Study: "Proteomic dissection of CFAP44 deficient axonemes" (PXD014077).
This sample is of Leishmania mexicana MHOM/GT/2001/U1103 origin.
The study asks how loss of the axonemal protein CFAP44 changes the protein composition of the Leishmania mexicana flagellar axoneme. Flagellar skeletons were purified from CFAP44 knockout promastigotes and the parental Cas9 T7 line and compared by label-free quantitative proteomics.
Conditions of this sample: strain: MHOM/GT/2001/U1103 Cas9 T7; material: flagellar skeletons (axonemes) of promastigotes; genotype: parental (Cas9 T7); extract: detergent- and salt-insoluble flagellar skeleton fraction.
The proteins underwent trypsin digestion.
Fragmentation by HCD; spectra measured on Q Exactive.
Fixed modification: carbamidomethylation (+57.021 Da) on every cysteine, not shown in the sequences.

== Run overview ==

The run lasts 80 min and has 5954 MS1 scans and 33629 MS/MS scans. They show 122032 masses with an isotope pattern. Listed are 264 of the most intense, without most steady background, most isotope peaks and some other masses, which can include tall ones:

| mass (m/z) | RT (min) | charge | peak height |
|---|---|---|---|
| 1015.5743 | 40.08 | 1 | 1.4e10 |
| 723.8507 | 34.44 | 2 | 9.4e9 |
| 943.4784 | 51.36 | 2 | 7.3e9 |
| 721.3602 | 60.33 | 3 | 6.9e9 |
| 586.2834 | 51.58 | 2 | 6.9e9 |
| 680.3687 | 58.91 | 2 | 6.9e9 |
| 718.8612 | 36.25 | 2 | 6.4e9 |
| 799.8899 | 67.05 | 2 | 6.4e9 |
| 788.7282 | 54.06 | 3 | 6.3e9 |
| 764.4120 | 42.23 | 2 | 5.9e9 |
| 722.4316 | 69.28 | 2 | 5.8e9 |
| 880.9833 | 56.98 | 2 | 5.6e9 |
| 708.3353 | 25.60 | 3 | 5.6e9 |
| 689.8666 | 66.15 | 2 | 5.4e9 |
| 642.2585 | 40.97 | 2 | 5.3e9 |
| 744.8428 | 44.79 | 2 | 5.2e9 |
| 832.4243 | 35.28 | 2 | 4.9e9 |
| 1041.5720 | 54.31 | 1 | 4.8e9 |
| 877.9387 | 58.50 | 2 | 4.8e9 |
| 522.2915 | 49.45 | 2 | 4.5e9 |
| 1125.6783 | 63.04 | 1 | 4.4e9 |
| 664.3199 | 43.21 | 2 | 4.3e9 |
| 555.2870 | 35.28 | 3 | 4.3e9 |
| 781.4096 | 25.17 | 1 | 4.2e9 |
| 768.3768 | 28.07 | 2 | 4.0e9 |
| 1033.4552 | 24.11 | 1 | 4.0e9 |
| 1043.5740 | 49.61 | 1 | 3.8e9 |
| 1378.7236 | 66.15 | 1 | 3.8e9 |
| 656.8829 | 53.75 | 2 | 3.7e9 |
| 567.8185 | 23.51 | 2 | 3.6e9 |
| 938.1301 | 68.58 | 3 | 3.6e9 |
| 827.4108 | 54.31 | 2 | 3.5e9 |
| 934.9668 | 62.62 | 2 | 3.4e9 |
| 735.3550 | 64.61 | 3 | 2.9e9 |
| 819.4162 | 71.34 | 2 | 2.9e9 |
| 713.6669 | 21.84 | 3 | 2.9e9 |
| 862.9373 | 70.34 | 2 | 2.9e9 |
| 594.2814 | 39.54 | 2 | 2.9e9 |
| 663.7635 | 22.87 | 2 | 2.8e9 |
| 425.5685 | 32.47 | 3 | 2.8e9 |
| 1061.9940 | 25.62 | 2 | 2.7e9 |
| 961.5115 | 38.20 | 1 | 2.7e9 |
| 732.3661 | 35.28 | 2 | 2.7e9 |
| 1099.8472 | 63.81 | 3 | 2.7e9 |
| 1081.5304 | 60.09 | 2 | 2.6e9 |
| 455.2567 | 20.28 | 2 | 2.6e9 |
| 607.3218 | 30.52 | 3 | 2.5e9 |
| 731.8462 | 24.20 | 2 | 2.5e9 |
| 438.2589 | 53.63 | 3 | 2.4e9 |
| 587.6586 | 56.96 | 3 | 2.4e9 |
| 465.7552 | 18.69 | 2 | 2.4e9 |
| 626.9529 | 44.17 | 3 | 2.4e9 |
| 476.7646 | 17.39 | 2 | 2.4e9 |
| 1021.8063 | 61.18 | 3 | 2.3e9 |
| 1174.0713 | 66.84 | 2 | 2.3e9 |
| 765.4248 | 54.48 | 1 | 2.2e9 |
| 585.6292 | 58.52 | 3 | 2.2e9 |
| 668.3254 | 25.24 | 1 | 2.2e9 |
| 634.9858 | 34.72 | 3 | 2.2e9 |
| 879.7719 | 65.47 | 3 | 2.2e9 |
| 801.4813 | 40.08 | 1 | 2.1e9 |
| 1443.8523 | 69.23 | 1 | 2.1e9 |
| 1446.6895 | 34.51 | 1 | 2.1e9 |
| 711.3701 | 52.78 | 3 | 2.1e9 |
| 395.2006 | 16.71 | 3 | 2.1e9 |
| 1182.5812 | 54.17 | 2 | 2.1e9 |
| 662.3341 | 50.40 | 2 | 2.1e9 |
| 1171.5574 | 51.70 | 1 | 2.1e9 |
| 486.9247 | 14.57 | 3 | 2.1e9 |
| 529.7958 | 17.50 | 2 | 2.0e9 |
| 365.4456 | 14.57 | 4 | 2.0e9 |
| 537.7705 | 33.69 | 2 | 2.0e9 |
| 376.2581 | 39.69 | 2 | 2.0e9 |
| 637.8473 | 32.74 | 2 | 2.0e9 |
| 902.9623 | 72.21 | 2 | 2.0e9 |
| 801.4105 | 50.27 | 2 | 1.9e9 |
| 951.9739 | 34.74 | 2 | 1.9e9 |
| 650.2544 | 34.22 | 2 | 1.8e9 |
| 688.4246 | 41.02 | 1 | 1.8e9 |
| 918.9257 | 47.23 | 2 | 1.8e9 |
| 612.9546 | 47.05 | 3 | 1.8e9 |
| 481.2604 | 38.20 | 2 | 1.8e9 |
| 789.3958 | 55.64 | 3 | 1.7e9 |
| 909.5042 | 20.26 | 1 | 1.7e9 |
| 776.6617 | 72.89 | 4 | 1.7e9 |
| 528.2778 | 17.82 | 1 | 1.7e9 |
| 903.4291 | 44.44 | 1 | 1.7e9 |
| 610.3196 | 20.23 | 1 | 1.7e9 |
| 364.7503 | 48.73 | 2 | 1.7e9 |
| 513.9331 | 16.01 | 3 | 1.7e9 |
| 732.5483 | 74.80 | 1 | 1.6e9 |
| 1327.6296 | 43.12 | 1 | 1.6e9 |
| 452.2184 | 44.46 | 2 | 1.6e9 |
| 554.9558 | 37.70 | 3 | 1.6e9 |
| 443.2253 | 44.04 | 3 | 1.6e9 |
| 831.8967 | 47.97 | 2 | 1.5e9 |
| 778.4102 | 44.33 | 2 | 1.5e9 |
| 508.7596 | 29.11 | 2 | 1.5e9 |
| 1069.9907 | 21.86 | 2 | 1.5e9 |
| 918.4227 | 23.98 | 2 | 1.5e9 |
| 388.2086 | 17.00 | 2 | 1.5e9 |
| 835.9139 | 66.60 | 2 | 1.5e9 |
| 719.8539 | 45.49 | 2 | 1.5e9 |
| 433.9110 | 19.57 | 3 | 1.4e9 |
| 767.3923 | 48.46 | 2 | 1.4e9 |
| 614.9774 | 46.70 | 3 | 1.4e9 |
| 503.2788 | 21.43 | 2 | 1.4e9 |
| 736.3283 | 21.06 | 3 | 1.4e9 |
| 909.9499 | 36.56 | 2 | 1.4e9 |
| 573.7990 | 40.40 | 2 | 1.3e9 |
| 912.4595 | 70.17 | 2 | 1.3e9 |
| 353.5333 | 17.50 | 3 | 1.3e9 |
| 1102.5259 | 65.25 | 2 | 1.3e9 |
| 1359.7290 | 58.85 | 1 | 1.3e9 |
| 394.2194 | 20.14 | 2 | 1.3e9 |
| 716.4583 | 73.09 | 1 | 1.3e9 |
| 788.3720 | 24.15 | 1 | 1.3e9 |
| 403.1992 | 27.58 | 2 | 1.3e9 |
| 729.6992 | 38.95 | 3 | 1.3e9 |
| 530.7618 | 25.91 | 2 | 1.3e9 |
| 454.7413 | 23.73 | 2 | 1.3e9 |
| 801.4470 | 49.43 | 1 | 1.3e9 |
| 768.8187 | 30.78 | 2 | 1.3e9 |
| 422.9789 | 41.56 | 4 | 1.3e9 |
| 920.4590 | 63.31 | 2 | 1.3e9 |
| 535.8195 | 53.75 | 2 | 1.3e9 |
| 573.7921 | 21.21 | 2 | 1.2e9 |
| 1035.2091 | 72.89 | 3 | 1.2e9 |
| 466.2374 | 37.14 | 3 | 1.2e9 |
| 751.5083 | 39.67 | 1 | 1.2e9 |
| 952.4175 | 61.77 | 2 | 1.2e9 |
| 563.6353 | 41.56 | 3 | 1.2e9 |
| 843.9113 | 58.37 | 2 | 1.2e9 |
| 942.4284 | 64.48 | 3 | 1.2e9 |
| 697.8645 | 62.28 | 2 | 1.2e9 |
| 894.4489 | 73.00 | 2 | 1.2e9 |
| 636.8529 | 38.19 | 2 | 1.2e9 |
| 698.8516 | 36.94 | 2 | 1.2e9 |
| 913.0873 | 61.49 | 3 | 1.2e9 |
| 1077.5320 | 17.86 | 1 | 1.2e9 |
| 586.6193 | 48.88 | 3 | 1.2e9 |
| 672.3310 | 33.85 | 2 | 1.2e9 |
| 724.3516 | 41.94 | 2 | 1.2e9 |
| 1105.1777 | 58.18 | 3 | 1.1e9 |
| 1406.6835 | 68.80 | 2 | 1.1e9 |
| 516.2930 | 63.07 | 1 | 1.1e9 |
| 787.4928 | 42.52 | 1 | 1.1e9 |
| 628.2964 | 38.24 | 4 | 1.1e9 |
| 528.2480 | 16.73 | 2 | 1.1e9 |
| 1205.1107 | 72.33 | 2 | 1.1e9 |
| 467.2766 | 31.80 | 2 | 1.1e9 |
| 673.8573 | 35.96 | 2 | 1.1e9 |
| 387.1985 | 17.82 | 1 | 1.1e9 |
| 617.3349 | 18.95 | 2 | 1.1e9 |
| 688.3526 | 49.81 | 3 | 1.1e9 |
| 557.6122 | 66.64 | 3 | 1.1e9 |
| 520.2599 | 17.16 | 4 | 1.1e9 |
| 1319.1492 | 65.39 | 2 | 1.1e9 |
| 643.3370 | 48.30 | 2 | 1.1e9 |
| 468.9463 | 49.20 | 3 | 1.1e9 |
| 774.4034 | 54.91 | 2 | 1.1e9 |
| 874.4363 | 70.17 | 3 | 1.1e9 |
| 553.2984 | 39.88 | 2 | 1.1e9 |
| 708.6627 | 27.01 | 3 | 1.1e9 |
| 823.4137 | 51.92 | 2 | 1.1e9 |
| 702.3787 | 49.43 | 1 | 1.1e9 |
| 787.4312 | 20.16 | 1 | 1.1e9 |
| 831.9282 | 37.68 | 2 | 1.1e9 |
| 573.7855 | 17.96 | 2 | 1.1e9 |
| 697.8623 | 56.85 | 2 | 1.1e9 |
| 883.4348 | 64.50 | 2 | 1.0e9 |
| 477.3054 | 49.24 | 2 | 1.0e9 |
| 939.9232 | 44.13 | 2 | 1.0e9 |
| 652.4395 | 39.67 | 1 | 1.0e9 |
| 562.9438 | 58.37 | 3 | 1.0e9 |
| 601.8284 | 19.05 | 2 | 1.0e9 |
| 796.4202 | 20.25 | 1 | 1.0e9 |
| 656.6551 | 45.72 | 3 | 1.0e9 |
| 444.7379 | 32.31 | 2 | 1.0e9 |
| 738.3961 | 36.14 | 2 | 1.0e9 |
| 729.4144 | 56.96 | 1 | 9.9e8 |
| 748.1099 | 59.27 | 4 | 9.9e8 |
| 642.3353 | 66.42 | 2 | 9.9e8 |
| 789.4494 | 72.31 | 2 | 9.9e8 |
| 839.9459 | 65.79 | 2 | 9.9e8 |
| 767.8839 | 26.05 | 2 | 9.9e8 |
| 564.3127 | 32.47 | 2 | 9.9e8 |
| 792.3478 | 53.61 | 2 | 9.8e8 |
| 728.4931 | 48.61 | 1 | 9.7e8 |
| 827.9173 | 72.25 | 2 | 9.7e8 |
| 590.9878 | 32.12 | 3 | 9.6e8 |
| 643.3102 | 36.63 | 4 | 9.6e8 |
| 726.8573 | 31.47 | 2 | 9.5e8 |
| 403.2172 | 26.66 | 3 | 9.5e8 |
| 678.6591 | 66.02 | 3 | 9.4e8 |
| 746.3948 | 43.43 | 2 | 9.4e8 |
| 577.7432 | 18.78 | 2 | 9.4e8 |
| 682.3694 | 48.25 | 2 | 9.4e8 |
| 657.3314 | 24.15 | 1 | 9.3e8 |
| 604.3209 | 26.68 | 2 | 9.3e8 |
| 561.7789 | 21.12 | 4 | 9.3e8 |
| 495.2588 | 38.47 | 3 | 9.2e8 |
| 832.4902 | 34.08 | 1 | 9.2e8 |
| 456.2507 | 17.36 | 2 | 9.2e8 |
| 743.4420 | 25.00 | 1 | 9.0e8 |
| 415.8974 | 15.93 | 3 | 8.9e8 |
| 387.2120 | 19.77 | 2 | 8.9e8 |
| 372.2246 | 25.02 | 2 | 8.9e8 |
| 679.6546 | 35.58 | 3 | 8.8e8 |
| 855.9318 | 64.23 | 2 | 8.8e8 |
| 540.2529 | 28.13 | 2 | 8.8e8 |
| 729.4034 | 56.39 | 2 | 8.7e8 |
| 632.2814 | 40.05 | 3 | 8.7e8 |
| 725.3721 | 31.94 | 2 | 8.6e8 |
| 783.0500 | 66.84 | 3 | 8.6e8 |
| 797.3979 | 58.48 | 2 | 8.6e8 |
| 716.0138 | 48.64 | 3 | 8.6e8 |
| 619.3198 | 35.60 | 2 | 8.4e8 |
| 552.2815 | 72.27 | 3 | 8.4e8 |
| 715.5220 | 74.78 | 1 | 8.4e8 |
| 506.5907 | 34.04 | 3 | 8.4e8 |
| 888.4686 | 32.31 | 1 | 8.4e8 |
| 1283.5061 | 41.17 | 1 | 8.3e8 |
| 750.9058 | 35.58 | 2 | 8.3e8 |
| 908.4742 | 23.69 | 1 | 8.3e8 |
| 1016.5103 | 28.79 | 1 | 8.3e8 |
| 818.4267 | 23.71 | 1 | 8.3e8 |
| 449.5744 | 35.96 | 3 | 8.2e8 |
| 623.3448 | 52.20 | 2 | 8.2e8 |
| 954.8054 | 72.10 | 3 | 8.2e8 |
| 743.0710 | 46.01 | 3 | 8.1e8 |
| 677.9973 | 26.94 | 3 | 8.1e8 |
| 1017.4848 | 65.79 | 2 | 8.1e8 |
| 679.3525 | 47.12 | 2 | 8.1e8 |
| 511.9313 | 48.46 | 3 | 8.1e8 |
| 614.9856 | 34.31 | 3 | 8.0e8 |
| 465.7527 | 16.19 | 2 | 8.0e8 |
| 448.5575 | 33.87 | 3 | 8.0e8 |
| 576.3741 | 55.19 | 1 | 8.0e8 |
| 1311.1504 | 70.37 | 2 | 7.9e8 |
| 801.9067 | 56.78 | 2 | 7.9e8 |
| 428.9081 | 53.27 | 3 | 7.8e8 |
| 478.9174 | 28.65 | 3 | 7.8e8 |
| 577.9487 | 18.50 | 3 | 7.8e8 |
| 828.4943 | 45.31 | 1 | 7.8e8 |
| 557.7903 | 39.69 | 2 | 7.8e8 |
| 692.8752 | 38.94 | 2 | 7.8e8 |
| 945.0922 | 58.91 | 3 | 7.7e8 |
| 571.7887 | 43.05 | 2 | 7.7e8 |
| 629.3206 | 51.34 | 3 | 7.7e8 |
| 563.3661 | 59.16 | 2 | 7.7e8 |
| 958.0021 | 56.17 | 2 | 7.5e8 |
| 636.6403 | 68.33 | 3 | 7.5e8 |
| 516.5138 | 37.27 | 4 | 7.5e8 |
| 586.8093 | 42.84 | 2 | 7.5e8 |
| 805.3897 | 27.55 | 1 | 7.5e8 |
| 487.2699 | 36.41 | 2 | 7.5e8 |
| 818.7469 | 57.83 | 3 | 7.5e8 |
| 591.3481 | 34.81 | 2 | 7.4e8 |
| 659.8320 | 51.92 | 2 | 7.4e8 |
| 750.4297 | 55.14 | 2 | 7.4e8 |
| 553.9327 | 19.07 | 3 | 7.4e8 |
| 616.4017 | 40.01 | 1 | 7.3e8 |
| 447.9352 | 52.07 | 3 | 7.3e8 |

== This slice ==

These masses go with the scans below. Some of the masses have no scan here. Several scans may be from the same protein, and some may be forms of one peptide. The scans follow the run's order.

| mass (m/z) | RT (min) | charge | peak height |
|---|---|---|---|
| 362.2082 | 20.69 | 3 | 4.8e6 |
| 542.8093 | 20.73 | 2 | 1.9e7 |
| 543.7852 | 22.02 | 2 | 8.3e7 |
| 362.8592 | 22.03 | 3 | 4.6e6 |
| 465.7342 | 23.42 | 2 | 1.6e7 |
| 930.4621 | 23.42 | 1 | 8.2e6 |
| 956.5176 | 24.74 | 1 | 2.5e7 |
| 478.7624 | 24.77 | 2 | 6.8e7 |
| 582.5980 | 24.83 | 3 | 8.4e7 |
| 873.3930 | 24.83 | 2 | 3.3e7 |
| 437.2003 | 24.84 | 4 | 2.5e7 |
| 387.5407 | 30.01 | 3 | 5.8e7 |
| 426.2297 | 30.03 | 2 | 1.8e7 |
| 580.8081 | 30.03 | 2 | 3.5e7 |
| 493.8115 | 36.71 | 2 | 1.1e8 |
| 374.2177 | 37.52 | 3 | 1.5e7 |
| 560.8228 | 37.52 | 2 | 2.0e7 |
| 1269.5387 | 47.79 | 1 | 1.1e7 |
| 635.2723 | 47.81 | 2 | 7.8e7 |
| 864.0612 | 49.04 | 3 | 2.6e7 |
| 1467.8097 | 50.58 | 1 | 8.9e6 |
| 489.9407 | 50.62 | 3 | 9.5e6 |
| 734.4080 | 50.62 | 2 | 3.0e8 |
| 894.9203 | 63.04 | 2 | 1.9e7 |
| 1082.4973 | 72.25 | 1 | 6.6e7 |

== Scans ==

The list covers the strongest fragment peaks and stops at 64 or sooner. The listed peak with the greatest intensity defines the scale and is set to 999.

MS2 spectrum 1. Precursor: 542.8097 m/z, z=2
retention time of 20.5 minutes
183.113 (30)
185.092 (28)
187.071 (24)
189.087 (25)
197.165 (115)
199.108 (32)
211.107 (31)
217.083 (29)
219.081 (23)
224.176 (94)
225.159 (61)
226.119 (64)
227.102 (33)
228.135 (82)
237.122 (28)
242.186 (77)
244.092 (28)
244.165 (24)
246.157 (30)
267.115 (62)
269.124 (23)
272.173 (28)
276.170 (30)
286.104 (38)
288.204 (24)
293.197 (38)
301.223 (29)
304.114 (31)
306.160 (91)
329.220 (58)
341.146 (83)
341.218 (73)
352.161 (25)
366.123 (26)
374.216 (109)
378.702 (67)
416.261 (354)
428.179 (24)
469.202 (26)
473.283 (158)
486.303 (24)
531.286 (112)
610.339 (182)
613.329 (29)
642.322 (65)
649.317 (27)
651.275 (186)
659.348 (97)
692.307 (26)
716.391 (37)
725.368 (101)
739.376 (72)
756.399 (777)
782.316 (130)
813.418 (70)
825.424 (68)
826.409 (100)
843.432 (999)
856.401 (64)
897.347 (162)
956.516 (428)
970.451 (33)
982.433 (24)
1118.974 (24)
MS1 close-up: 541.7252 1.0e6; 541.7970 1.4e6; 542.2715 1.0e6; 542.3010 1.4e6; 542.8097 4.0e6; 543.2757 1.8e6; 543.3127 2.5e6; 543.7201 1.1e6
Peak labels:
- 288.20: y2
- 416.26: y3
- 531.29: y4
- 659.35: y5
- 756.40: y6
- 378.70: y6++
- 843.43: y7
- 956.52: y8
- 242.19: b2
- 329.22: b3
- 642.32: y5-NH3
- 739.38: y6-NH3
- 825.42: y7-H2O
- 826.41: y7-NH3
- 224.18: b2-H2O
- 225.16: b2-NH3
- 301.22: a3
- 185.09: internal-SP
- 226.12: internal-PQ
- 244.09: internal-QD
- 341.15: internal-PQD
- 428.18: internal-SPQD
- 469.20: internal-PQDQ
Sequence: KLSPQDQLR
Confidence in the match: 99%

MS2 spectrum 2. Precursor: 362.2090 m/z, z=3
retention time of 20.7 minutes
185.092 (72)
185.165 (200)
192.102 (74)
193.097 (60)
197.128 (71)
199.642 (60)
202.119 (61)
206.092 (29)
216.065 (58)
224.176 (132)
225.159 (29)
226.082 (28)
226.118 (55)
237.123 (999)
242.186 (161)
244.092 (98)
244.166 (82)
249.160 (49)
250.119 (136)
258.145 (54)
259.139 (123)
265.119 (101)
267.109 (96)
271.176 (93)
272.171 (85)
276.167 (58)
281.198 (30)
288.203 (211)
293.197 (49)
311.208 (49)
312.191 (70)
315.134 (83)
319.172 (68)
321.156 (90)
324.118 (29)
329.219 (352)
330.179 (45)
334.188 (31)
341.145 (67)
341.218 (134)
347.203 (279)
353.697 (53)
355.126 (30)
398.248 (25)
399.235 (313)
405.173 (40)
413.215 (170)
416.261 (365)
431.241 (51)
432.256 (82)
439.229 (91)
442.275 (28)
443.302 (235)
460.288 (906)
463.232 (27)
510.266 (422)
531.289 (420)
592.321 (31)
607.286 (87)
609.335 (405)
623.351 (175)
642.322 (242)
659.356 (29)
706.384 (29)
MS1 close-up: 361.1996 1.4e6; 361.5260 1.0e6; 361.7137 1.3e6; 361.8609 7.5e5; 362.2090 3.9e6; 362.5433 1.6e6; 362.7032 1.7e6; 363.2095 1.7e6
The same neutral mass as scan 1, at another charge and at about the same time. The peaks in common include scan 1's b2, b3, y2, y3 and y4.
Peak labels:
- 288.20: y2
- 416.26: y3
- 531.29: y4
- 330.18: y5++
- 242.19: b2
- 329.22: b3
- 271.18: y2-NH3
- 399.24: y3-NH3
- 642.32: y5-NH3
- 413.22: y7-H2O++
- 224.18: b2-H2O
- 225.16: b2-NH3
- 311.21: b3-H2O
- 312.19: b3-NH3
- 341.15: internal-PQD
Sequence: KLSPQDQLR
Confidence in the match: 99%

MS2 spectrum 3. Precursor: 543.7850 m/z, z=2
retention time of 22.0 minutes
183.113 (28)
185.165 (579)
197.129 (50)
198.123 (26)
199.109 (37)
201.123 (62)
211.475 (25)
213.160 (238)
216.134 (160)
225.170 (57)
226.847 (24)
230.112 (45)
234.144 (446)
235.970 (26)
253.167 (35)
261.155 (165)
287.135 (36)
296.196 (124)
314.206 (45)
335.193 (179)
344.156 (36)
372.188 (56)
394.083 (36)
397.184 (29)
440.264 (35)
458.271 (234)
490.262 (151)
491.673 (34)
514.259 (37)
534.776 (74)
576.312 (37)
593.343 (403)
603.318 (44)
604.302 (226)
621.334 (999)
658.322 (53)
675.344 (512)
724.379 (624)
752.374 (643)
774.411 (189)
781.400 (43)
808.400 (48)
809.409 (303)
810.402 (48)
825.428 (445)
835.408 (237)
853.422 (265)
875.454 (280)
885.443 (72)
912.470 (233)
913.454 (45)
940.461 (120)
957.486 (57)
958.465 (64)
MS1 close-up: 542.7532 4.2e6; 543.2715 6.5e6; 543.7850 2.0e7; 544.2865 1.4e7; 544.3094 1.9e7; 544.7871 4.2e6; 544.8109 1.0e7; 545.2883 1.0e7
Peak labels:
- 234.14: y2
- 335.19: y3
- 458.27: b4
- 621.33: b5
- 752.37: b6
- 853.42: b7
- 940.46: b8
- 216.13: y2-H2O
- 253.17: b2-NH3
- 440.26: b4-H2O
- 603.32: b5-H2O
- 604.30: b5-NH3
- 835.41: b7-H2O
- 593.34: a5
- 724.38: a6
- 825.43: a7
- 534.78: precursor-H2O++
Sequence: RLTSYMTSK
Confidence in the match: 99%
Likely interfering peptide: VLTVANTQNK, charge 2, m/z 544.31; its peaks: b2 213.16, y2 261.16, b3 314.21, y4 490.26, y6 675.34, y7 774.41, y8 875.45

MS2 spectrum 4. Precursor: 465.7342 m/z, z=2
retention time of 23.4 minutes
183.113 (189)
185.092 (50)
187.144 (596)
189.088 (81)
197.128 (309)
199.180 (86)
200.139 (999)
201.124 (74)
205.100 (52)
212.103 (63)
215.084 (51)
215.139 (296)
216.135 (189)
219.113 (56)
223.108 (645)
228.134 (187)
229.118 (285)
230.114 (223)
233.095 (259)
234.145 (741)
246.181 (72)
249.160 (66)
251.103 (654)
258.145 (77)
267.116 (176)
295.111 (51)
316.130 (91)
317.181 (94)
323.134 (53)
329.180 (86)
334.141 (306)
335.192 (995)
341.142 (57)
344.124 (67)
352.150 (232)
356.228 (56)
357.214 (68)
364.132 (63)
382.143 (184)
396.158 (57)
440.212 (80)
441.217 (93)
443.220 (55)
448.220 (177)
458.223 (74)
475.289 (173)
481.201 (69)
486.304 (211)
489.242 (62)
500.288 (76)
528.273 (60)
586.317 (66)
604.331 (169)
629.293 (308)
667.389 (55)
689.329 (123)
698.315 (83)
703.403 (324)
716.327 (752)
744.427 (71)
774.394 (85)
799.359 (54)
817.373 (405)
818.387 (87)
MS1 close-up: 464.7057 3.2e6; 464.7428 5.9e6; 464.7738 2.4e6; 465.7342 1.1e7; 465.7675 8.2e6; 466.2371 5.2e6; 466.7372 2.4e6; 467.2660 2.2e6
Peak labels:
- 234.15: y2
- 335.19: y3
- 629.29: y5
- 716.33: y6
- 817.37: y7
- 215.14: b2
- 216.14: y2-H2O
- 317.18: y3-H2O
- 448.22: y4-H2O
- 698.32: y6-H2O
- 799.36: y7-H2O
- 197.13: b2-H2O
- 187.14: a2
- 334.14: internal-TSY-H2O
- 352.15: internal-TSY
- 364.13: internal-SYM-H2O
- 382.14: internal-SYM
- 396.16: internal-YMT
Sequence: LTSYMTSK
Confidence in the match: 99%

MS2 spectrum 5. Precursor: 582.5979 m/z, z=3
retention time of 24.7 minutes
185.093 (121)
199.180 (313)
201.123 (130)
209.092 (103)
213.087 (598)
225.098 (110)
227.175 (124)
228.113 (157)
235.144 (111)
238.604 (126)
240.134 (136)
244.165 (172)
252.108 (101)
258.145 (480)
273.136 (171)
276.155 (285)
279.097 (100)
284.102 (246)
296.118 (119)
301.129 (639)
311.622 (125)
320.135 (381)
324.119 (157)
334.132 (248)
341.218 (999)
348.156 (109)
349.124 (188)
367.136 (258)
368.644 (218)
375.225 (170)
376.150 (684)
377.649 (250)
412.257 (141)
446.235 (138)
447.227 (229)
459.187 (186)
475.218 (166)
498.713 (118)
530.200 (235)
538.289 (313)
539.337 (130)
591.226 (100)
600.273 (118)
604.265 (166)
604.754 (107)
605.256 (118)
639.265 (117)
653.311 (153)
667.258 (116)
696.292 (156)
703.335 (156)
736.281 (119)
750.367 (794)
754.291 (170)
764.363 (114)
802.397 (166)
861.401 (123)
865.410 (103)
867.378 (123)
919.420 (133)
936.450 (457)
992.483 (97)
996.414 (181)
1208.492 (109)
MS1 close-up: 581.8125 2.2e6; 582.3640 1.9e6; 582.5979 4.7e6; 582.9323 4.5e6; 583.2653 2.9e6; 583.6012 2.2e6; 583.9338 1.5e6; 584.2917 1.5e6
Peak labels:
- 276.16: y2
- 375.23: y3
- 538.29: y4
- 653.31: y5
- 750.37: y6
- 992.48: y8
- 301.13: b2
- 530.20: b4
- 667.26: b5
- 334.13: b5++
- 754.29: b6
- 377.65: b6++
- 867.38: b7
- 996.41: b8
- 498.71: b8++
- 1208.49: b10
- 604.75: b10++
- 258.15: y2-H2O
- 861.40: y7-H2O
- 600.27: y10-NH3++
- 736.28: b6-H2O
- 368.64: b6-H2O++
- 273.14: a2
- 639.27: a5
- 367.14: internal-HND
- 376.15: internal-PDY
- 475.22: internal-PDYV
- 604.27: internal-PDYVE
- 605.26: b10++ M+1
Sequence: YHNDHSLEPDYVEK
Confidence in the match: 99%

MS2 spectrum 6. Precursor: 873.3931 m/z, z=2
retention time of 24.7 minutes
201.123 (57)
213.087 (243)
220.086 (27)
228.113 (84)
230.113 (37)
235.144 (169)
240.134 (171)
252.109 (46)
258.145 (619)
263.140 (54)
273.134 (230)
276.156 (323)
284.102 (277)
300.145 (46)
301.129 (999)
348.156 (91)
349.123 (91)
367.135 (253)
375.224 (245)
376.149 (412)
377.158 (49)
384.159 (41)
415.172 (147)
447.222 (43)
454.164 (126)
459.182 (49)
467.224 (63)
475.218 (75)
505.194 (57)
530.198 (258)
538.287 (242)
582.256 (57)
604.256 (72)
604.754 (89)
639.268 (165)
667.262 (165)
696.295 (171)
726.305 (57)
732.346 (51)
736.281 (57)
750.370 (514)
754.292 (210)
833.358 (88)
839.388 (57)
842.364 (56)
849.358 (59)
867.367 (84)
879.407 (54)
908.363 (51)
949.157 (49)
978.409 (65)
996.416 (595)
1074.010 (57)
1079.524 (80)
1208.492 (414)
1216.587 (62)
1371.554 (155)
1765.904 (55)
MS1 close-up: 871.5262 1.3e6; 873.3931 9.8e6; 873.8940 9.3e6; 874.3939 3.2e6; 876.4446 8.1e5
Same neutral mass as scan 5, in a different charge state and at about the same time. Shared peaks include scan 5's b7, b8, b10, b10++, y2, y3, y4 and y6.
Peak labels:
- 276.16: y2
- 375.22: y3
- 538.29: y4
- 750.37: y6
- 879.41: y7
- 1079.52: y9
- 1216.59: y10
- 301.13: b2
- 415.17: b3
- 530.20: b4
- 667.26: b5
- 754.29: b6
- 867.37: b7
- 996.42: b8
- 1208.49: b10
- 604.75: b10++
- 1371.55: b11
- 258.15: y2-H2O
- 732.35: y6-H2O
- 736.28: b6-H2O
- 849.36: b7-H2O
- 978.41: b8-H2O
- 273.13: a2
- 201.12: internal-SL
- 213.09: internal-PD
- 235.14: internal-YV-CO
- 252.11: internal-HN
- 263.14: internal-YV
- 367.14: internal-HND
- 376.15: internal-PDY
- 454.16: internal-NDHS
- 467.22: internal-HSLE
- 475.22: internal-PDYV
- 505.19: internal-EPDY
Sequence: YHNDHSLEPDYVEK
Confidence in the match: 99%

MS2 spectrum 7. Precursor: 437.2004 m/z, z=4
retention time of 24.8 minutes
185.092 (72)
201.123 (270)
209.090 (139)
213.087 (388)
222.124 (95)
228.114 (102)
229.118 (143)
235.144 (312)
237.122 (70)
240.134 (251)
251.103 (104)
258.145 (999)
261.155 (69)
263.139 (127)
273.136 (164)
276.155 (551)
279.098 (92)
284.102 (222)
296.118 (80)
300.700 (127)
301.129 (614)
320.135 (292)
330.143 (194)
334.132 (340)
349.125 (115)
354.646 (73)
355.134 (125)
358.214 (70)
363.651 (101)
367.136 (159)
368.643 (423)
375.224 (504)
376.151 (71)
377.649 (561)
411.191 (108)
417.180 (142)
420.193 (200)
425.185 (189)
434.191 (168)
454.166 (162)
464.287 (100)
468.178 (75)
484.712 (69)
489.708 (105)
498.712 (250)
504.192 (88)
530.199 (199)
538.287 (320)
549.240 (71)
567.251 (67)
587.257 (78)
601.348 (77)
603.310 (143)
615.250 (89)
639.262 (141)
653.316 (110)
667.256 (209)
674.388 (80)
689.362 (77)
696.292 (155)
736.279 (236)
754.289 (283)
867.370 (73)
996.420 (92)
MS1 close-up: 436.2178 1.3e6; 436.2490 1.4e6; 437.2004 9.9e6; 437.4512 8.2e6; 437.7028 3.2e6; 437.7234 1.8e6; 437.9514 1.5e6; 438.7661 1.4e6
Same neutral mass as scan 5, in a different charge state and at about the same time. The peaks in common include scan 5's b6++, b7, b8, b8++, y2, y3, y4 and y5.
Peak labels:
- 276.16: y2
- 375.22: y3
- 538.29: y4
- 653.32: y5
- 301.13: b2
- 530.20: b4
- 667.26: b5
- 334.13: b5++
- 754.29: b6
- 377.65: b6++
- 867.37: b7
- 434.19: b7++
- 996.42: b8
- 498.71: b8++
- 258.15: y2-H2O
- 736.28: b6-H2O
- 368.64: b6-H2O++
- 425.19: b7-H2O++
- 489.71: b8-H2O++
- 273.14: a2
- 639.26: a5
- 185.09: internal-PD-CO
- 201.12: internal-SL
- 213.09: internal-PD
- 229.12: internal-VE
- 235.14: internal-YV-CO
- 251.10: internal-DY-CO
- 263.14: internal-YV
- 279.10: internal-DY
- 367.14: internal-HND
- 376.15: internal-PDY
- 454.17: internal-NDHS
- 504.19: internal-HNDH
Sequence: YHNDHSLEPDYVEK
Confidence in the match: 99%

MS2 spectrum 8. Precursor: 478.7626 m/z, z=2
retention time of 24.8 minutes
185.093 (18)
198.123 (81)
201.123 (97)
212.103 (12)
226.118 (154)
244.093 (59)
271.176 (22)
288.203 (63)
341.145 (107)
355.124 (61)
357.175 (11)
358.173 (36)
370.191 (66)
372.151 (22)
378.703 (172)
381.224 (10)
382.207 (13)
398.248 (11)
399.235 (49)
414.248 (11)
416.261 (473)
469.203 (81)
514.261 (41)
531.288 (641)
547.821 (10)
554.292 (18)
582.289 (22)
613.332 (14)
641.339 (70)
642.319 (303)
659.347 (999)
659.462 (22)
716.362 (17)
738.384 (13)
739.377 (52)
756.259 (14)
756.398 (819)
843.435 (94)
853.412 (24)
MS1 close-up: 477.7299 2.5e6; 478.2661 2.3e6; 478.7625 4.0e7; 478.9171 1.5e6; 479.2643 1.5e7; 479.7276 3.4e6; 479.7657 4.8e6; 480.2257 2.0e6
Compared with scan 1, this peptide measures about 128.09 Da lighter. Recurring here: scan 1's y2, y3, y4, y5, y6, y6++ and y7. Moved by the same mass: scan 1's b3 to 201.12 (b2 here).
Peak labels:
- 288.20: y2
- 416.26: y3
- 531.29: y4
- 659.35: y5
- 756.40: y6
- 378.70: y6++
- 843.44: y7
- 201.12: b2
- 271.18: y2-NH3
- 398.25: y3-H2O
- 399.24: y3-NH3
- 514.26: y4-NH3
- 641.34: y5-H2O
- 642.32: y5-NH3
- 738.38: y6-H2O
- 739.38: y6-NH3
- 370.19: y6-NH3++
- 185.09: internal-SP
- 198.12: internal-PQ-CO
- 226.12: internal-PQ
- 244.09: internal-QD
- 341.15: internal-PQD
- 357.18: internal-DQL
- 372.15: internal-QDQ
- 469.20: internal-PQDQ
- 582.29: internal-PQDQL
Sequence: LSPQDQLR
Confidence in the match: 99%

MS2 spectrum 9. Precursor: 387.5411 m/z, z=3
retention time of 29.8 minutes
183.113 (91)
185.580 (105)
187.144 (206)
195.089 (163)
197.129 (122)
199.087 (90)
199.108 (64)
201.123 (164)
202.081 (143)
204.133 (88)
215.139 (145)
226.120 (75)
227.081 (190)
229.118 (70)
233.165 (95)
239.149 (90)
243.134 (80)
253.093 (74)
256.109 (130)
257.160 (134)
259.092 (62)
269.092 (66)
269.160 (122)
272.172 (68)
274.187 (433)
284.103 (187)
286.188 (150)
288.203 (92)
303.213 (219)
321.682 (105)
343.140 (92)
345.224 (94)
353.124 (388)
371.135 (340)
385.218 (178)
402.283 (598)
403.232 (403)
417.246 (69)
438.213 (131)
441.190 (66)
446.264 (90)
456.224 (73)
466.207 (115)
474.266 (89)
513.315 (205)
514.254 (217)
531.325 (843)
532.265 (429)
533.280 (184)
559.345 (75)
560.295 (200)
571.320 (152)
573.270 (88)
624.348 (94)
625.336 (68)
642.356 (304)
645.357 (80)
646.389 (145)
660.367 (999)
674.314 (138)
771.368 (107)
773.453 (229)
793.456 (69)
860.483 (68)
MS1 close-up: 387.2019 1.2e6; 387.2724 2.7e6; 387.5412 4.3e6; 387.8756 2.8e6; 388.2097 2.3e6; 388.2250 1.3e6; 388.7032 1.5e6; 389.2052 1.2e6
Peak labels:
- 303.21: y2
- 402.28: y3
- 531.33: y4
- 660.37: y5
- 773.45: y6
- 860.48: y7
- 286.19: y2-NH3
- 513.32: y4-H2O
- 257.16: y4-H2O++
- 642.36: y5-H2O
- 321.68: y5-H2O++
- 202.08: internal-GGS
- 385.22: internal-EVR
Sequence: WGGSLEEVRK
Confidence in the match: 99%

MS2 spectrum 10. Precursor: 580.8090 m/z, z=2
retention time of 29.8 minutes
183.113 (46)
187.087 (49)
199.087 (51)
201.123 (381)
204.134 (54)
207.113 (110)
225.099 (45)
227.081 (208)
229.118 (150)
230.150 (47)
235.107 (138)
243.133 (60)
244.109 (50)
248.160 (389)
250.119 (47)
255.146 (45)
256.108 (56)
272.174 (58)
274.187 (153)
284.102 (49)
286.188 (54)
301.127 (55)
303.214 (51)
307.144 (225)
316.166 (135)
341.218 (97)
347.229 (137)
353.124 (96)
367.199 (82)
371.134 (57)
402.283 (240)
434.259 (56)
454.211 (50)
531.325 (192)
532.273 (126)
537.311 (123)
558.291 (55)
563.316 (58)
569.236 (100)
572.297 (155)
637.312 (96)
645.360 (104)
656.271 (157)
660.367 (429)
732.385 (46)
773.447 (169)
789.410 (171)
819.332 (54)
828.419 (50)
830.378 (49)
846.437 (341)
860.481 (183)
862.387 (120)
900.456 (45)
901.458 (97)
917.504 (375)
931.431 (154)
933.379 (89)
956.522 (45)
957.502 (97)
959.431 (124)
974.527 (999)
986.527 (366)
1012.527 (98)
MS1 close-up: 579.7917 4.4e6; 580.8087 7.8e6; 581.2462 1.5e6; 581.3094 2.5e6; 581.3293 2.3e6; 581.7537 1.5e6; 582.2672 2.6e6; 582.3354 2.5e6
The same neutral mass as scan 9, in a different charge state and at about the same time. Recurring here: that scan's y2, y3, y4, y5, y6 and y7.
Peak labels:
- 303.21: y2
- 402.28: y3
- 531.33: y4
- 660.37: y5
- 773.45: y6
- 860.48: y7
- 917.50: y8
- 974.53: y9
- 244.11: b2
- 301.13: b3
- 286.19: y2-NH3
- 956.52: y9-H2O
- 957.50: y9-NH3
- 572.30: precursor-NH3++
Sequence: WGGSLEEVRK
Confidence in the match: 99%

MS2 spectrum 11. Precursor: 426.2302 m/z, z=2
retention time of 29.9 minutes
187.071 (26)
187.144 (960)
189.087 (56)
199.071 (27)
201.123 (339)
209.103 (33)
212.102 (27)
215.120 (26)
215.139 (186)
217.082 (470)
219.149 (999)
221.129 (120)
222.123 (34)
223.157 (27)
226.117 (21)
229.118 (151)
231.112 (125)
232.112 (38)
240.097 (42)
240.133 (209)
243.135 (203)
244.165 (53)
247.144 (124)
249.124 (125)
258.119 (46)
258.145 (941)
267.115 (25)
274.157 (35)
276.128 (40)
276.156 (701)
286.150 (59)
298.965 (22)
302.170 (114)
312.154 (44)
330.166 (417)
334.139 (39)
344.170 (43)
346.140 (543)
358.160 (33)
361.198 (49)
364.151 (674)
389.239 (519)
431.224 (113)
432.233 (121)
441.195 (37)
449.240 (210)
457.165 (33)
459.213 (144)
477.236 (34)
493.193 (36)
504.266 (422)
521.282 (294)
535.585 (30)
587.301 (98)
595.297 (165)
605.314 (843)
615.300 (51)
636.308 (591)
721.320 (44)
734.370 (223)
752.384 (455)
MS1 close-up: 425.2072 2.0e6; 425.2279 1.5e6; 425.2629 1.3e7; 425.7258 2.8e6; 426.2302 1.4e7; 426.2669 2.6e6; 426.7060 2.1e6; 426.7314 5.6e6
Peak labels:
- 276.16: y2
- 389.24: y3
- 504.27: y4
- 605.31: y5
- 752.38: y6
- 247.14: b2
- 258.15: y2-H2O
- 587.30: y5-H2O
- 734.37: y6-H2O
- 219.15: a2
- 189.09: internal-TD-CO
- 199.07: internal-TD-H2O
- 201.12: internal-DI-CO
- 215.14: internal-IE-CO
- 217.08: internal-TD
- 221.13: internal-FT-CO
- 229.12: internal-DI
- 231.11: internal-FT-H2O
- 243.14: internal-IE
- 249.12: internal-FT
- 312.15: internal-TDI-H2O
- 330.17: internal-TDI
- 346.14: internal-FTD-H2O
- 358.16: internal-DIE
- 364.15: internal-FTD
- 477.24: internal-FTDI
Sequence: VFTDIEK
Confidence in the match: 99%

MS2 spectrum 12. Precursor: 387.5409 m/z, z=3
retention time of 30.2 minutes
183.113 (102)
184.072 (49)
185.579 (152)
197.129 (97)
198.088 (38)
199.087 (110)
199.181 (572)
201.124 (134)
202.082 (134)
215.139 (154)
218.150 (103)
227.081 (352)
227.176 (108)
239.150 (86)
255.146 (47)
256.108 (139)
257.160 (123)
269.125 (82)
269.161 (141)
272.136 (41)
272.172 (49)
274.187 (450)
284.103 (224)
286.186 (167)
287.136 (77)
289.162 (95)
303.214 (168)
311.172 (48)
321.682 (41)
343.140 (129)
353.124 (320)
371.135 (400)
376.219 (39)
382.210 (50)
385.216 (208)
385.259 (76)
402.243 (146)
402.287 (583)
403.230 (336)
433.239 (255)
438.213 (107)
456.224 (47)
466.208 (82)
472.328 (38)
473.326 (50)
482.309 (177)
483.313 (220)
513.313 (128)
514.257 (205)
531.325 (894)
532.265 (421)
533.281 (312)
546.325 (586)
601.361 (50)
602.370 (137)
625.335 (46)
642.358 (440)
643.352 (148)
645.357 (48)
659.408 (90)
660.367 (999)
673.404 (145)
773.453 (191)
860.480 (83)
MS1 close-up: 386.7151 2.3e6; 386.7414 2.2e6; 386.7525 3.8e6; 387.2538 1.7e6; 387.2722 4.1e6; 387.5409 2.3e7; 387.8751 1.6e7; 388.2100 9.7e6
The same precursor as scan 9 and at about the same time. Shared peaks include that scan's y2, y3, y4, y5, y6 and y7.
Peak labels:
- 303.21: y2
- 402.29: y3
- 531.33: y4
- 660.37: y5
- 773.45: y6
- 860.48: y7
- 286.19: y2-NH3
- 385.26: y3-NH3
- 513.31: y4-H2O
- 257.16: y4-H2O++
- 642.36: y5-H2O
- 321.68: y5-H2O++
- 184.07: internal-GGS-H2O
- 202.08: internal-GGS
Sequence: WGGSLEEVRK
Confidence in the match: 99%

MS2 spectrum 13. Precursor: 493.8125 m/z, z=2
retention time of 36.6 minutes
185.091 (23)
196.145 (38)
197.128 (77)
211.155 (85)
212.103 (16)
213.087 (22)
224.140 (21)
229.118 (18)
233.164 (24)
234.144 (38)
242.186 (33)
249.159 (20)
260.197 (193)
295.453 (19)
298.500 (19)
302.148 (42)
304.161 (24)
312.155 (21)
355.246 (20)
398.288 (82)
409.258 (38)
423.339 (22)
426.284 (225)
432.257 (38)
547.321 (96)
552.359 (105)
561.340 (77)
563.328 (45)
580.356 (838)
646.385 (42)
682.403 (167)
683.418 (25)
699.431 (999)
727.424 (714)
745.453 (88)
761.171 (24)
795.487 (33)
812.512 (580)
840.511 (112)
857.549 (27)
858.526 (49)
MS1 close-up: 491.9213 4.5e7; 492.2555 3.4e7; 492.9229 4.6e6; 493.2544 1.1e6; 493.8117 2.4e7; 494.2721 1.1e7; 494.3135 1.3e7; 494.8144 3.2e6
Peak labels:
- 260.20: y2
- 561.34: y5
- 355.25: b3
- 426.28: b4
- 580.36: b6
- 727.42: b7
- 840.51: b8
- 242.19: y2-H2O
- 409.26: b4-NH3
- 563.33: b6-NH3
- 398.29: a4
- 552.36: a6
- 699.43: a7
- 812.51: a8
- 302.15: internal-PGF
Sequence: RVVAPGFLK
Confidence in the match: 98%

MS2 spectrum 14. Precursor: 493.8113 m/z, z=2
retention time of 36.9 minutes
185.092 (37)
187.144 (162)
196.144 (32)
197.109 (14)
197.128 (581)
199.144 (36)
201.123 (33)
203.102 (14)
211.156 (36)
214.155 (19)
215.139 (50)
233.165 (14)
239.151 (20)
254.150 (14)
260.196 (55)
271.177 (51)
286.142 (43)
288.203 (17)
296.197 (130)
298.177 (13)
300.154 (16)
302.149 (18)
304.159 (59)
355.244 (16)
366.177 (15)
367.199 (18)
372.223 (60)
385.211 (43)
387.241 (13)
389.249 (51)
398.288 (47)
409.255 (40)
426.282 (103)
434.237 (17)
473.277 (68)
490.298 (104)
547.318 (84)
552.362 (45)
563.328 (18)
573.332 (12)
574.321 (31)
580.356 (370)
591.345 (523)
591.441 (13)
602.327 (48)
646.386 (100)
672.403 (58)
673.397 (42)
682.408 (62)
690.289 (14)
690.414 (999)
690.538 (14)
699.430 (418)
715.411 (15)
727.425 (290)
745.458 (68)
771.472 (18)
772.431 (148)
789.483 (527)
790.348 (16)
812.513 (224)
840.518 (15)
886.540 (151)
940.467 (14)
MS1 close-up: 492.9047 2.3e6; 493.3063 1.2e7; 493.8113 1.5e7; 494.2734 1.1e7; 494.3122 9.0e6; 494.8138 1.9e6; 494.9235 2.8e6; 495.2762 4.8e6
Peak labels:
- 288.20: y2
- 389.25: y3
- 490.30: y4
- 591.35: y5
- 690.41: y6
- 789.48: y7
- 886.54: y8
- 197.13: b2
- 296.20: b3
- 271.18: y2-NH3
- 372.22: y3-NH3
- 473.28: y4-NH3
- 573.33: y5-H2O
- 574.32: y5-NH3
- 672.40: y6-H2O
- 771.47: y7-H2O
- 185.09: internal-TT-H2O
- 187.14: internal-TL-CO
- 199.14: internal-VV
- 201.12: internal-VT
- 203.10: internal-TT
- 215.14: internal-TL
Sequence: VPVVTTTLR with an M+1 precursor
Confidence in the match: 90%

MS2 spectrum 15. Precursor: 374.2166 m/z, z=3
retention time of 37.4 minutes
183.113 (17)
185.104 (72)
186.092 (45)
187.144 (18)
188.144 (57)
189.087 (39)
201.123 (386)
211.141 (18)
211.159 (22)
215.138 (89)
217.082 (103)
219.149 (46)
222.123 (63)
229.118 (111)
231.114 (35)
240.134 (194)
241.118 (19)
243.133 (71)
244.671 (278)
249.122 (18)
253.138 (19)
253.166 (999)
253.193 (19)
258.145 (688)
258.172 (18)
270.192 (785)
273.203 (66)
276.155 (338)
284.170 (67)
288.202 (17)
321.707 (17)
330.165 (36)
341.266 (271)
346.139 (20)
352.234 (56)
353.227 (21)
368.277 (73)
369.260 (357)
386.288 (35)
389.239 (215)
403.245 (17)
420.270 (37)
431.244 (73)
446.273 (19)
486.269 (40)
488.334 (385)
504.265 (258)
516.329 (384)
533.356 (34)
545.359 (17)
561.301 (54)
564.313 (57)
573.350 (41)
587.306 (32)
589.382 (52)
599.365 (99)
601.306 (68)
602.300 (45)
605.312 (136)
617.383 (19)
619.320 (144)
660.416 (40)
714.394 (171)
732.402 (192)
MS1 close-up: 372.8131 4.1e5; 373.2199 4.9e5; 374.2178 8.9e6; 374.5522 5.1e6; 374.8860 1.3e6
Against scan 11, this peptide measures about 269.18 Da heavier. Shared peaks include that scan's y2, y3, y4 and y5. Shifted by that mass: that scan's b2 to 516.33 (b4 here).
Peak labels:
- 276.16: y2
- 389.24: y3
- 504.27: y4
- 605.31: y5
- 270.19: b2
- 369.26: b3
- 516.33: b4
- 732.40: b6
- 258.15: y2-H2O
- 587.31: y5-H2O
- 253.17: b2-NH3
- 352.23: b3-NH3
- 599.37: b5-H2O
- 714.39: b6-H2O
- 341.27: a3
- 488.33: a4
- 189.09: internal-TD-CO
- 201.12: internal-DI-CO
- 215.14: internal-IE-CO
- 217.08: internal-TD
- 229.12: internal-DI
- 231.11: internal-FT-H2O
- 243.13: internal-IE
- 249.12: internal-FT
- 330.17: internal-TDI
- 403.25: internal-RVF
Sequence: IRVFTDIEK
Confidence in the match: 99%

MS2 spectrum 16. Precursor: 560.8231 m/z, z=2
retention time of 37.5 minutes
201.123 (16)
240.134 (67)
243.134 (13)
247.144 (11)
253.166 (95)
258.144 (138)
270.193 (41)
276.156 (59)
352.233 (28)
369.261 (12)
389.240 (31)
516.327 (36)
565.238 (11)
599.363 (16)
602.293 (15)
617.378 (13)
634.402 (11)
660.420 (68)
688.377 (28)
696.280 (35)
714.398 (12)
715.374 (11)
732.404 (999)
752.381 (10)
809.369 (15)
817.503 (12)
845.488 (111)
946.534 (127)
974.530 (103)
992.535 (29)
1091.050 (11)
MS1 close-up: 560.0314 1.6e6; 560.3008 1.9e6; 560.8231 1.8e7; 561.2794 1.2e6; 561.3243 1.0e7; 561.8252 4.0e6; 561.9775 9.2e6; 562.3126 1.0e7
Same neutral mass as scan 15, at another charge and at about the same time. Shared peaks include scan 15's b2, b3, b4, b6, y2 and y3.
Peak labels:
- 276.16: y2
- 389.24: y3
- 752.38: y6
- 270.19: b2
- 369.26: b3
- 516.33: b4
- 617.38: b5
- 732.40: b6
- 845.49: b7
- 974.53: b8
- 258.14: y2-H2O
- 253.17: b2-NH3
- 352.23: b3-NH3
- 599.36: b5-H2O
- 714.40: b6-H2O
- 715.37: b6-NH3
- 946.53: a8
- 243.13: internal-IE
- 247.14: internal-VF
Sequence: IRVFTDIEK
Confidence in the match: 99%

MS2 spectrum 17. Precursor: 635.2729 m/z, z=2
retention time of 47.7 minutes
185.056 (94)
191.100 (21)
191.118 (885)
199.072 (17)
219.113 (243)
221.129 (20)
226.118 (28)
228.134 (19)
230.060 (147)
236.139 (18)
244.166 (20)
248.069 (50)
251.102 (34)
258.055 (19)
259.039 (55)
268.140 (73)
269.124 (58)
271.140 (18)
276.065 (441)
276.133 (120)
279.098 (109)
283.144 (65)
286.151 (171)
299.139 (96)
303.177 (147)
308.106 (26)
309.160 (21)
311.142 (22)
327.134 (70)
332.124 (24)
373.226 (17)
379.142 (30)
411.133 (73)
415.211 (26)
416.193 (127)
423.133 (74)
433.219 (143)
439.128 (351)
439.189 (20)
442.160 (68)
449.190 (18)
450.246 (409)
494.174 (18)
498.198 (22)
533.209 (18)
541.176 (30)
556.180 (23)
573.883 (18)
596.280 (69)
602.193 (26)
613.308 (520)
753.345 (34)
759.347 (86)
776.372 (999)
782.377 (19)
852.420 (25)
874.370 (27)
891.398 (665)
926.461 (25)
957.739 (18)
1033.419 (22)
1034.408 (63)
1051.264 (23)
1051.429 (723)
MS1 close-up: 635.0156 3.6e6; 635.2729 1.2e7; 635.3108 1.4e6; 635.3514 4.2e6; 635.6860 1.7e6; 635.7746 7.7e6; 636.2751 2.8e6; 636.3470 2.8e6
Peak labels:
- 303.18: y2
- 450.25: y3
- 613.31: y4
- 776.37: y5
- 891.40: y6
- 1051.43: y7
- 219.11: b2
- 379.14: b3
- 494.17: b4
- 286.15: y2-NH3
- 433.22: y3-NH3
- 596.28: y4-NH3
- 759.35: y5-NH3
- 874.37: y6-NH3
- 1033.42: y7-H2O
- 1034.41: y7-NH3
- 191.12: a2
- 248.07: internal-CD-CO
- 251.10: internal-DY-CO
- 276.07: internal-CD
- 276.13: internal-FQ
- 279.10: internal-DY
- 299.14: internal-YY-CO
- 308.11: internal-FC
- 327.13: internal-YY
- 423.13: internal-FCD
- 439.13: internal-CDY
- 442.16: internal-DYY
- 602.19: internal-CDYY
Sequence: AFCDYYFQR
Confidence in the match: 99%

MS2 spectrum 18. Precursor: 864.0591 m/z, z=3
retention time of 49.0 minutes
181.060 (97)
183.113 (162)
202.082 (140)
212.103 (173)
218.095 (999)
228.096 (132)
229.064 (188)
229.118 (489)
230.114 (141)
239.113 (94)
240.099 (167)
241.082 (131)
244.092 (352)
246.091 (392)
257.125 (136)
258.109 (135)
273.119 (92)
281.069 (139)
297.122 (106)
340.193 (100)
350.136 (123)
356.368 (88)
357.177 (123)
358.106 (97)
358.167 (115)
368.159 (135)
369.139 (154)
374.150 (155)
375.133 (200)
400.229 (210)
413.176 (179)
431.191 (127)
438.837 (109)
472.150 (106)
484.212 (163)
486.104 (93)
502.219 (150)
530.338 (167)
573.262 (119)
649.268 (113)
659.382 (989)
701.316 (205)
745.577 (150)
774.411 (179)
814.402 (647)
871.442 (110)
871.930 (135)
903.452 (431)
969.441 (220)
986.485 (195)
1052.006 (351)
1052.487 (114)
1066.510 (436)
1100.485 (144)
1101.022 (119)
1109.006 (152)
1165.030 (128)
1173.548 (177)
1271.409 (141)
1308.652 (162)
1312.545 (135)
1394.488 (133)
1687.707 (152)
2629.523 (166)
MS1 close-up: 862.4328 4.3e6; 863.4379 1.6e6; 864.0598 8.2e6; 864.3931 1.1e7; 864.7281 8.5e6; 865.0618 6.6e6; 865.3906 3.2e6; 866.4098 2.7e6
Peak labels: none made
Sequence: unassigned

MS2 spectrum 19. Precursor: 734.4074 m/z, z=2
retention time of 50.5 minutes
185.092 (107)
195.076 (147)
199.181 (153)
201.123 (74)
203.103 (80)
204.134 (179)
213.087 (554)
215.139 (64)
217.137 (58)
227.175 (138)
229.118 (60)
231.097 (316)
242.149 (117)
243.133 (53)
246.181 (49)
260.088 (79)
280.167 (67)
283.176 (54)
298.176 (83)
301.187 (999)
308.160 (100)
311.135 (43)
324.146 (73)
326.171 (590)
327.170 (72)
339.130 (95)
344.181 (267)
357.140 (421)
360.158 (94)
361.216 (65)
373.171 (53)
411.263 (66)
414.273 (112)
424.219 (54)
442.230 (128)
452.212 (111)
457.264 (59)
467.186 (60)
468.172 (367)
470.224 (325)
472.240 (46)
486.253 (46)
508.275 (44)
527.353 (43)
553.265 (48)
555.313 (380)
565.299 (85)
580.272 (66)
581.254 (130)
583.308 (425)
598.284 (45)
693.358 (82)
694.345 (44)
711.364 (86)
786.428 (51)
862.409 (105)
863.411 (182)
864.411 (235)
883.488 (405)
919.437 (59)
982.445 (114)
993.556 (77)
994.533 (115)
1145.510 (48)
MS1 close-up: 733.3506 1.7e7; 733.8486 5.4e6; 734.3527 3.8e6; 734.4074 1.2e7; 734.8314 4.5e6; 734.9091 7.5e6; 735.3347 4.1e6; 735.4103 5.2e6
Peak labels:
- 204.13: y2
- 301.19: y3
- 414.27: y4
- 527.35: y5
- 786.43: y8
- 883.49: y9
- 231.10: b2
- 344.18: b3
- 457.26: b4
- 283.18: y3-H2O
- 213.09: b2-H2O
- 326.17: b3-H2O
- 203.10: a2
- 260.09: internal-SGD
- 357.14: internal-PSGD
- 373.17: internal-SGDL
- 470.22: internal-PSGDL
- 583.31: internal-PSGDLL
Sequence: ETIIQPSGDLLPGK
Confidence in the match: 99%

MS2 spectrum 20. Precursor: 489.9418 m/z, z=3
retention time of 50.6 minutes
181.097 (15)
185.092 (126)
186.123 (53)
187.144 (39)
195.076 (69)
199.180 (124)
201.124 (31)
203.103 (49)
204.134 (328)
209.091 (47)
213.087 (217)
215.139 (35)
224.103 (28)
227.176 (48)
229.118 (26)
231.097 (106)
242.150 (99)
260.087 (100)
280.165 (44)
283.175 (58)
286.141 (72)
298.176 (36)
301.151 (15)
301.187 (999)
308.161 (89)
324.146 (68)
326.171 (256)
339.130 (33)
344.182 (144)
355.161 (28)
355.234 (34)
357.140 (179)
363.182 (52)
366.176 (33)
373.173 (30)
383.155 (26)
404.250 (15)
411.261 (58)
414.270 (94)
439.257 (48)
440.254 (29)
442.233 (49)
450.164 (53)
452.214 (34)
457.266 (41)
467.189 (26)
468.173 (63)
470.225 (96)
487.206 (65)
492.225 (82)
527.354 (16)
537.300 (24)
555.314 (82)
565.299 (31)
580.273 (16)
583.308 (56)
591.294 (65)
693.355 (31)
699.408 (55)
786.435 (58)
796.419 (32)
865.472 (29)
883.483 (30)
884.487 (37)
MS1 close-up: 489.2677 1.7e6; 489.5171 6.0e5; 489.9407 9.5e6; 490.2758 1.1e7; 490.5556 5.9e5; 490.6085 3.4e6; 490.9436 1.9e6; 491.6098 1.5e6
The same neutral mass as scan 19, at another charge and at about the same time. The peaks in common include scan 19's b3, b4, y2, y3, y4, y5, y8 and y9.
Peak labels:
- 204.13: y2
- 301.19: y3
- 414.27: y4
- 527.35: y5
- 699.41: y7
- 786.44: y8
- 883.48: y9
- 231.10: b2
- 344.18: b3
- 457.27: b4
- 186.12: y2-H2O
- 283.18: y3-H2O
- 865.47: y9-H2O
- 213.09: b2-H2O
- 326.17: b3-H2O
- 439.26: b4-H2O
- 203.10: a2
- 185.09: internal-PS
- 187.14: internal-TI-CO
- 199.18: internal-II-CO
- 201.12: internal-DL-CO
- 215.14: internal-TI
- 227.18: internal-II
- 229.12: internal-DL
- 242.15: internal-IQ
- 260.09: internal-SGD
- 286.14: internal-GDL
- 355.23: internal-IIQ
- 357.14: internal-PSGD
- 373.17: internal-SGDL
- 470.23: internal-PSGDL
- 583.31: internal-PSGDLL
Sequence: ETIIQPSGDLLPGK
Confidence in the match: 99%

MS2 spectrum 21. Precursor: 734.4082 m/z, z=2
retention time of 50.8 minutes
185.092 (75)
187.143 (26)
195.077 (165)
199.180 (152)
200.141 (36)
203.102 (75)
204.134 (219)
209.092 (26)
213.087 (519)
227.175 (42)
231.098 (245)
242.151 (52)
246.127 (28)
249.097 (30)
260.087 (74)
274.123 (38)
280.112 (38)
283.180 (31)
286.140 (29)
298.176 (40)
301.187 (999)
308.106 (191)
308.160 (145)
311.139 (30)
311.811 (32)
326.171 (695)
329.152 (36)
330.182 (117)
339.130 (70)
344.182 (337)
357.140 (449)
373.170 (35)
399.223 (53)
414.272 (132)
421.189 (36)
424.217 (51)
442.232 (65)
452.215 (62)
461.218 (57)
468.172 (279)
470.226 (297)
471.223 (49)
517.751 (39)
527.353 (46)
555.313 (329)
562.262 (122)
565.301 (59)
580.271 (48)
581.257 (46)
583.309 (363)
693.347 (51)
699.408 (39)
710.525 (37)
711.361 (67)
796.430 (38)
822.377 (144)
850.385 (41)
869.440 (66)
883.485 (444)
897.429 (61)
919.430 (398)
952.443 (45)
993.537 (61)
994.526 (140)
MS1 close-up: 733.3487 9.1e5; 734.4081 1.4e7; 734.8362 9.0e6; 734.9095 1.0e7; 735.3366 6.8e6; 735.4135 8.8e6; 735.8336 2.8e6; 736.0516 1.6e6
Same precursor as scan 19 and at about the same time. Shared peaks include scan 19's b2, b3, y2, y3, y4, y5 and y9.
Peak labels:
- 204.13: y2
- 301.19: y3
- 414.27: y4
- 527.35: y5
- 699.41: y7
- 883.49: y9
- 231.10: b2
- 344.18: b3
- 993.54: y10-H2O
- 994.53: y10-NH3
- 213.09: b2-H2O
- 326.17: b3-H2O
- 203.10: a2
- 185.09: internal-PS
- 199.18: internal-II-CO
- 227.18: internal-II
- 242.15: internal-IQ
- 260.09: internal-SGD
- 286.14: internal-GDL
- 357.14: internal-PSGD
- 373.17: internal-SGDL
- 399.22: internal-GDLL
- 470.23: internal-PSGDL
- 583.31: internal-PSGDLL
Sequence: ETIIQPSGDLLPGK
Confidence in the match: 99%

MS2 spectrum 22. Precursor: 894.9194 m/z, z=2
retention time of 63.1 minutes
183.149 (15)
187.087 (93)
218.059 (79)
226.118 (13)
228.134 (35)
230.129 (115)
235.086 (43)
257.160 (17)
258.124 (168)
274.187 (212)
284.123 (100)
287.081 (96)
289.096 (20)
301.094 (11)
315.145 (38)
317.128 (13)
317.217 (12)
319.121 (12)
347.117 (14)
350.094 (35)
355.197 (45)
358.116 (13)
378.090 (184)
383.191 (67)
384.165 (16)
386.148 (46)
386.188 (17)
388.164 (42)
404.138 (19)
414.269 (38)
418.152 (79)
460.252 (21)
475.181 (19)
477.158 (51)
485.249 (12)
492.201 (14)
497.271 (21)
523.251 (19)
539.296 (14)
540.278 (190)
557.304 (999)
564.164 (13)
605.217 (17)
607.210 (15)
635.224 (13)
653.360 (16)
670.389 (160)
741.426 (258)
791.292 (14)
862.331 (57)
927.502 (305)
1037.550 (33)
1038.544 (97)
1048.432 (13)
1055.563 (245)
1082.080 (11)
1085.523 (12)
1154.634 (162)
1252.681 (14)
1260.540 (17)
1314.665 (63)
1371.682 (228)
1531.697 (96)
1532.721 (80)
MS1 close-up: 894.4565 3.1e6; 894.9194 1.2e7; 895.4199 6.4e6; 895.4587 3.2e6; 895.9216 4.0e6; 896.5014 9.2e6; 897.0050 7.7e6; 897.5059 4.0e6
Peak labels:
- 274.19: y2
- 460.25: y4
- 557.30: y5
- 670.39: y6
- 741.43: y7
- 927.50: y8
- 1055.56: y9
- 1154.63: y10
- 1314.67: y11
- 1371.68: y12
- 1531.70: y13
- 258.12: b2
- 418.15: b3
- 475.18: b4
- 862.33: b7
- 257.16: y2-NH3
- 539.30: y5-H2O
- 540.28: y5-NH3
- 653.36: y6-NH3
- 1037.55: y9-H2O
- 1038.54: y9-NH3
- 230.13: a2
- 218.06: internal-CG
- 228.13: internal-VQ
- 284.12: internal-PGE
- 315.15: internal-QW
- 317.13: internal-GCV
- 319.12: internal-WC-CO
- 347.12: internal-WC
- 378.09: internal-CGC
- 383.19: internal-PGEV
- 388.16: internal-CVQ
- 404.14: internal-WCG
- 477.16: internal-CGCV
- 485.25: internal-VQWA
Sequence: AWCGCVQWAIPGEVR
Confidence in the match: 99%

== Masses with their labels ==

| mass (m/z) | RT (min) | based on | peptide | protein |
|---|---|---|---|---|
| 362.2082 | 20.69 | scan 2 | KLSPQDQLR | Uncharacterized protein (E9AXP2) |
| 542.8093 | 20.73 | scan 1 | KLSPQDQLR | Uncharacterized protein (E9AXP2) |
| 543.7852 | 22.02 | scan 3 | RLTSYMTSK | Uncharacterized protein (E9AK46) |
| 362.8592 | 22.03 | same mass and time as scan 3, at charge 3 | RLTSYMTSK | Uncharacterized protein (E9AK46) |
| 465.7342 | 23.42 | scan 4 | LTSYMTSK | Uncharacterized protein (E9AK46) |
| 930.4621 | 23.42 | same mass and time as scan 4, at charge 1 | LTSYMTSK | Uncharacterized protein (E9AK46) |
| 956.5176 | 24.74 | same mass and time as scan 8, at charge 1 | LSPQDQLR | Uncharacterized protein (E9AXP2) |
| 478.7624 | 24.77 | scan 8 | LSPQDQLR | Uncharacterized protein (E9AXP2) |
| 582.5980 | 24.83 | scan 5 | YHNDHSLEPDYVEK | Uncharacterized protein (E9AXP2) |
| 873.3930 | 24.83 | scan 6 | YHNDHSLEPDYVEK | Uncharacterized protein (E9AXP2) |
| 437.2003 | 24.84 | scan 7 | YHNDHSLEPDYVEK | Uncharacterized protein (E9AXP2) |
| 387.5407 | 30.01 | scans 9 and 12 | WGGSLEEVRK | Uncharacterized protein (E9AXP2) |
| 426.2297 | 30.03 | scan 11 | VFTDIEK | Uncharacterized protein (E9AXP2) |
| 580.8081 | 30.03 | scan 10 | WGGSLEEVRK | Uncharacterized protein (E9AXP2) |
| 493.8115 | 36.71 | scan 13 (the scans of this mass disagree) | RVVAPGFLK | Uncharacterized protein (E9AXP2) |
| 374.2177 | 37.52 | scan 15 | IRVFTDIEK | Uncharacterized protein (E9AXP2) |
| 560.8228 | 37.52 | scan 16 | IRVFTDIEK | Uncharacterized protein (E9AXP2) |
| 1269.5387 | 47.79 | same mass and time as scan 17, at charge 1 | AFCDYYFQR | Uncharacterized protein (E9AXP2) |
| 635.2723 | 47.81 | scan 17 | AFCDYYFQR | Uncharacterized protein (E9AXP2) |
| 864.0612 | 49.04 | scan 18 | unknown | - |
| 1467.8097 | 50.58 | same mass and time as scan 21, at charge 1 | ETIIQPSGDLLPGK | Uncharacterized protein (E9AXP2) |
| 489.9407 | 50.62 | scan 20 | ETIIQPSGDLLPGK | Uncharacterized protein (E9AXP2) |
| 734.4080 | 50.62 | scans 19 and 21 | ETIIQPSGDLLPGK | Uncharacterized protein (E9AXP2) |
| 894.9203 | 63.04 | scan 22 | AWCGCVQWAIPGEVR | Uncharacterized protein (E9AXP2) |
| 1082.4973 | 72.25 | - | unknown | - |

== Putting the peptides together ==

- Scans 1, 2, 5, 6, 7, 8, 9, 10, 11, 12, 13, 15, 16, 17, 19, 20, 21 and 22: 10 peptides of Uncharacterized protein (LMXM_25_1620, E9AXP2). These scans cover residues 11-19, 27-50, 65-78, 84-110 and 119-132 of its 145 residues.
- Scans 3 and 4: 2 peptides of Uncharacterized protein (LMXM_04_0630, E9AK46). These scans cover residues 107-115 of its 198 residues.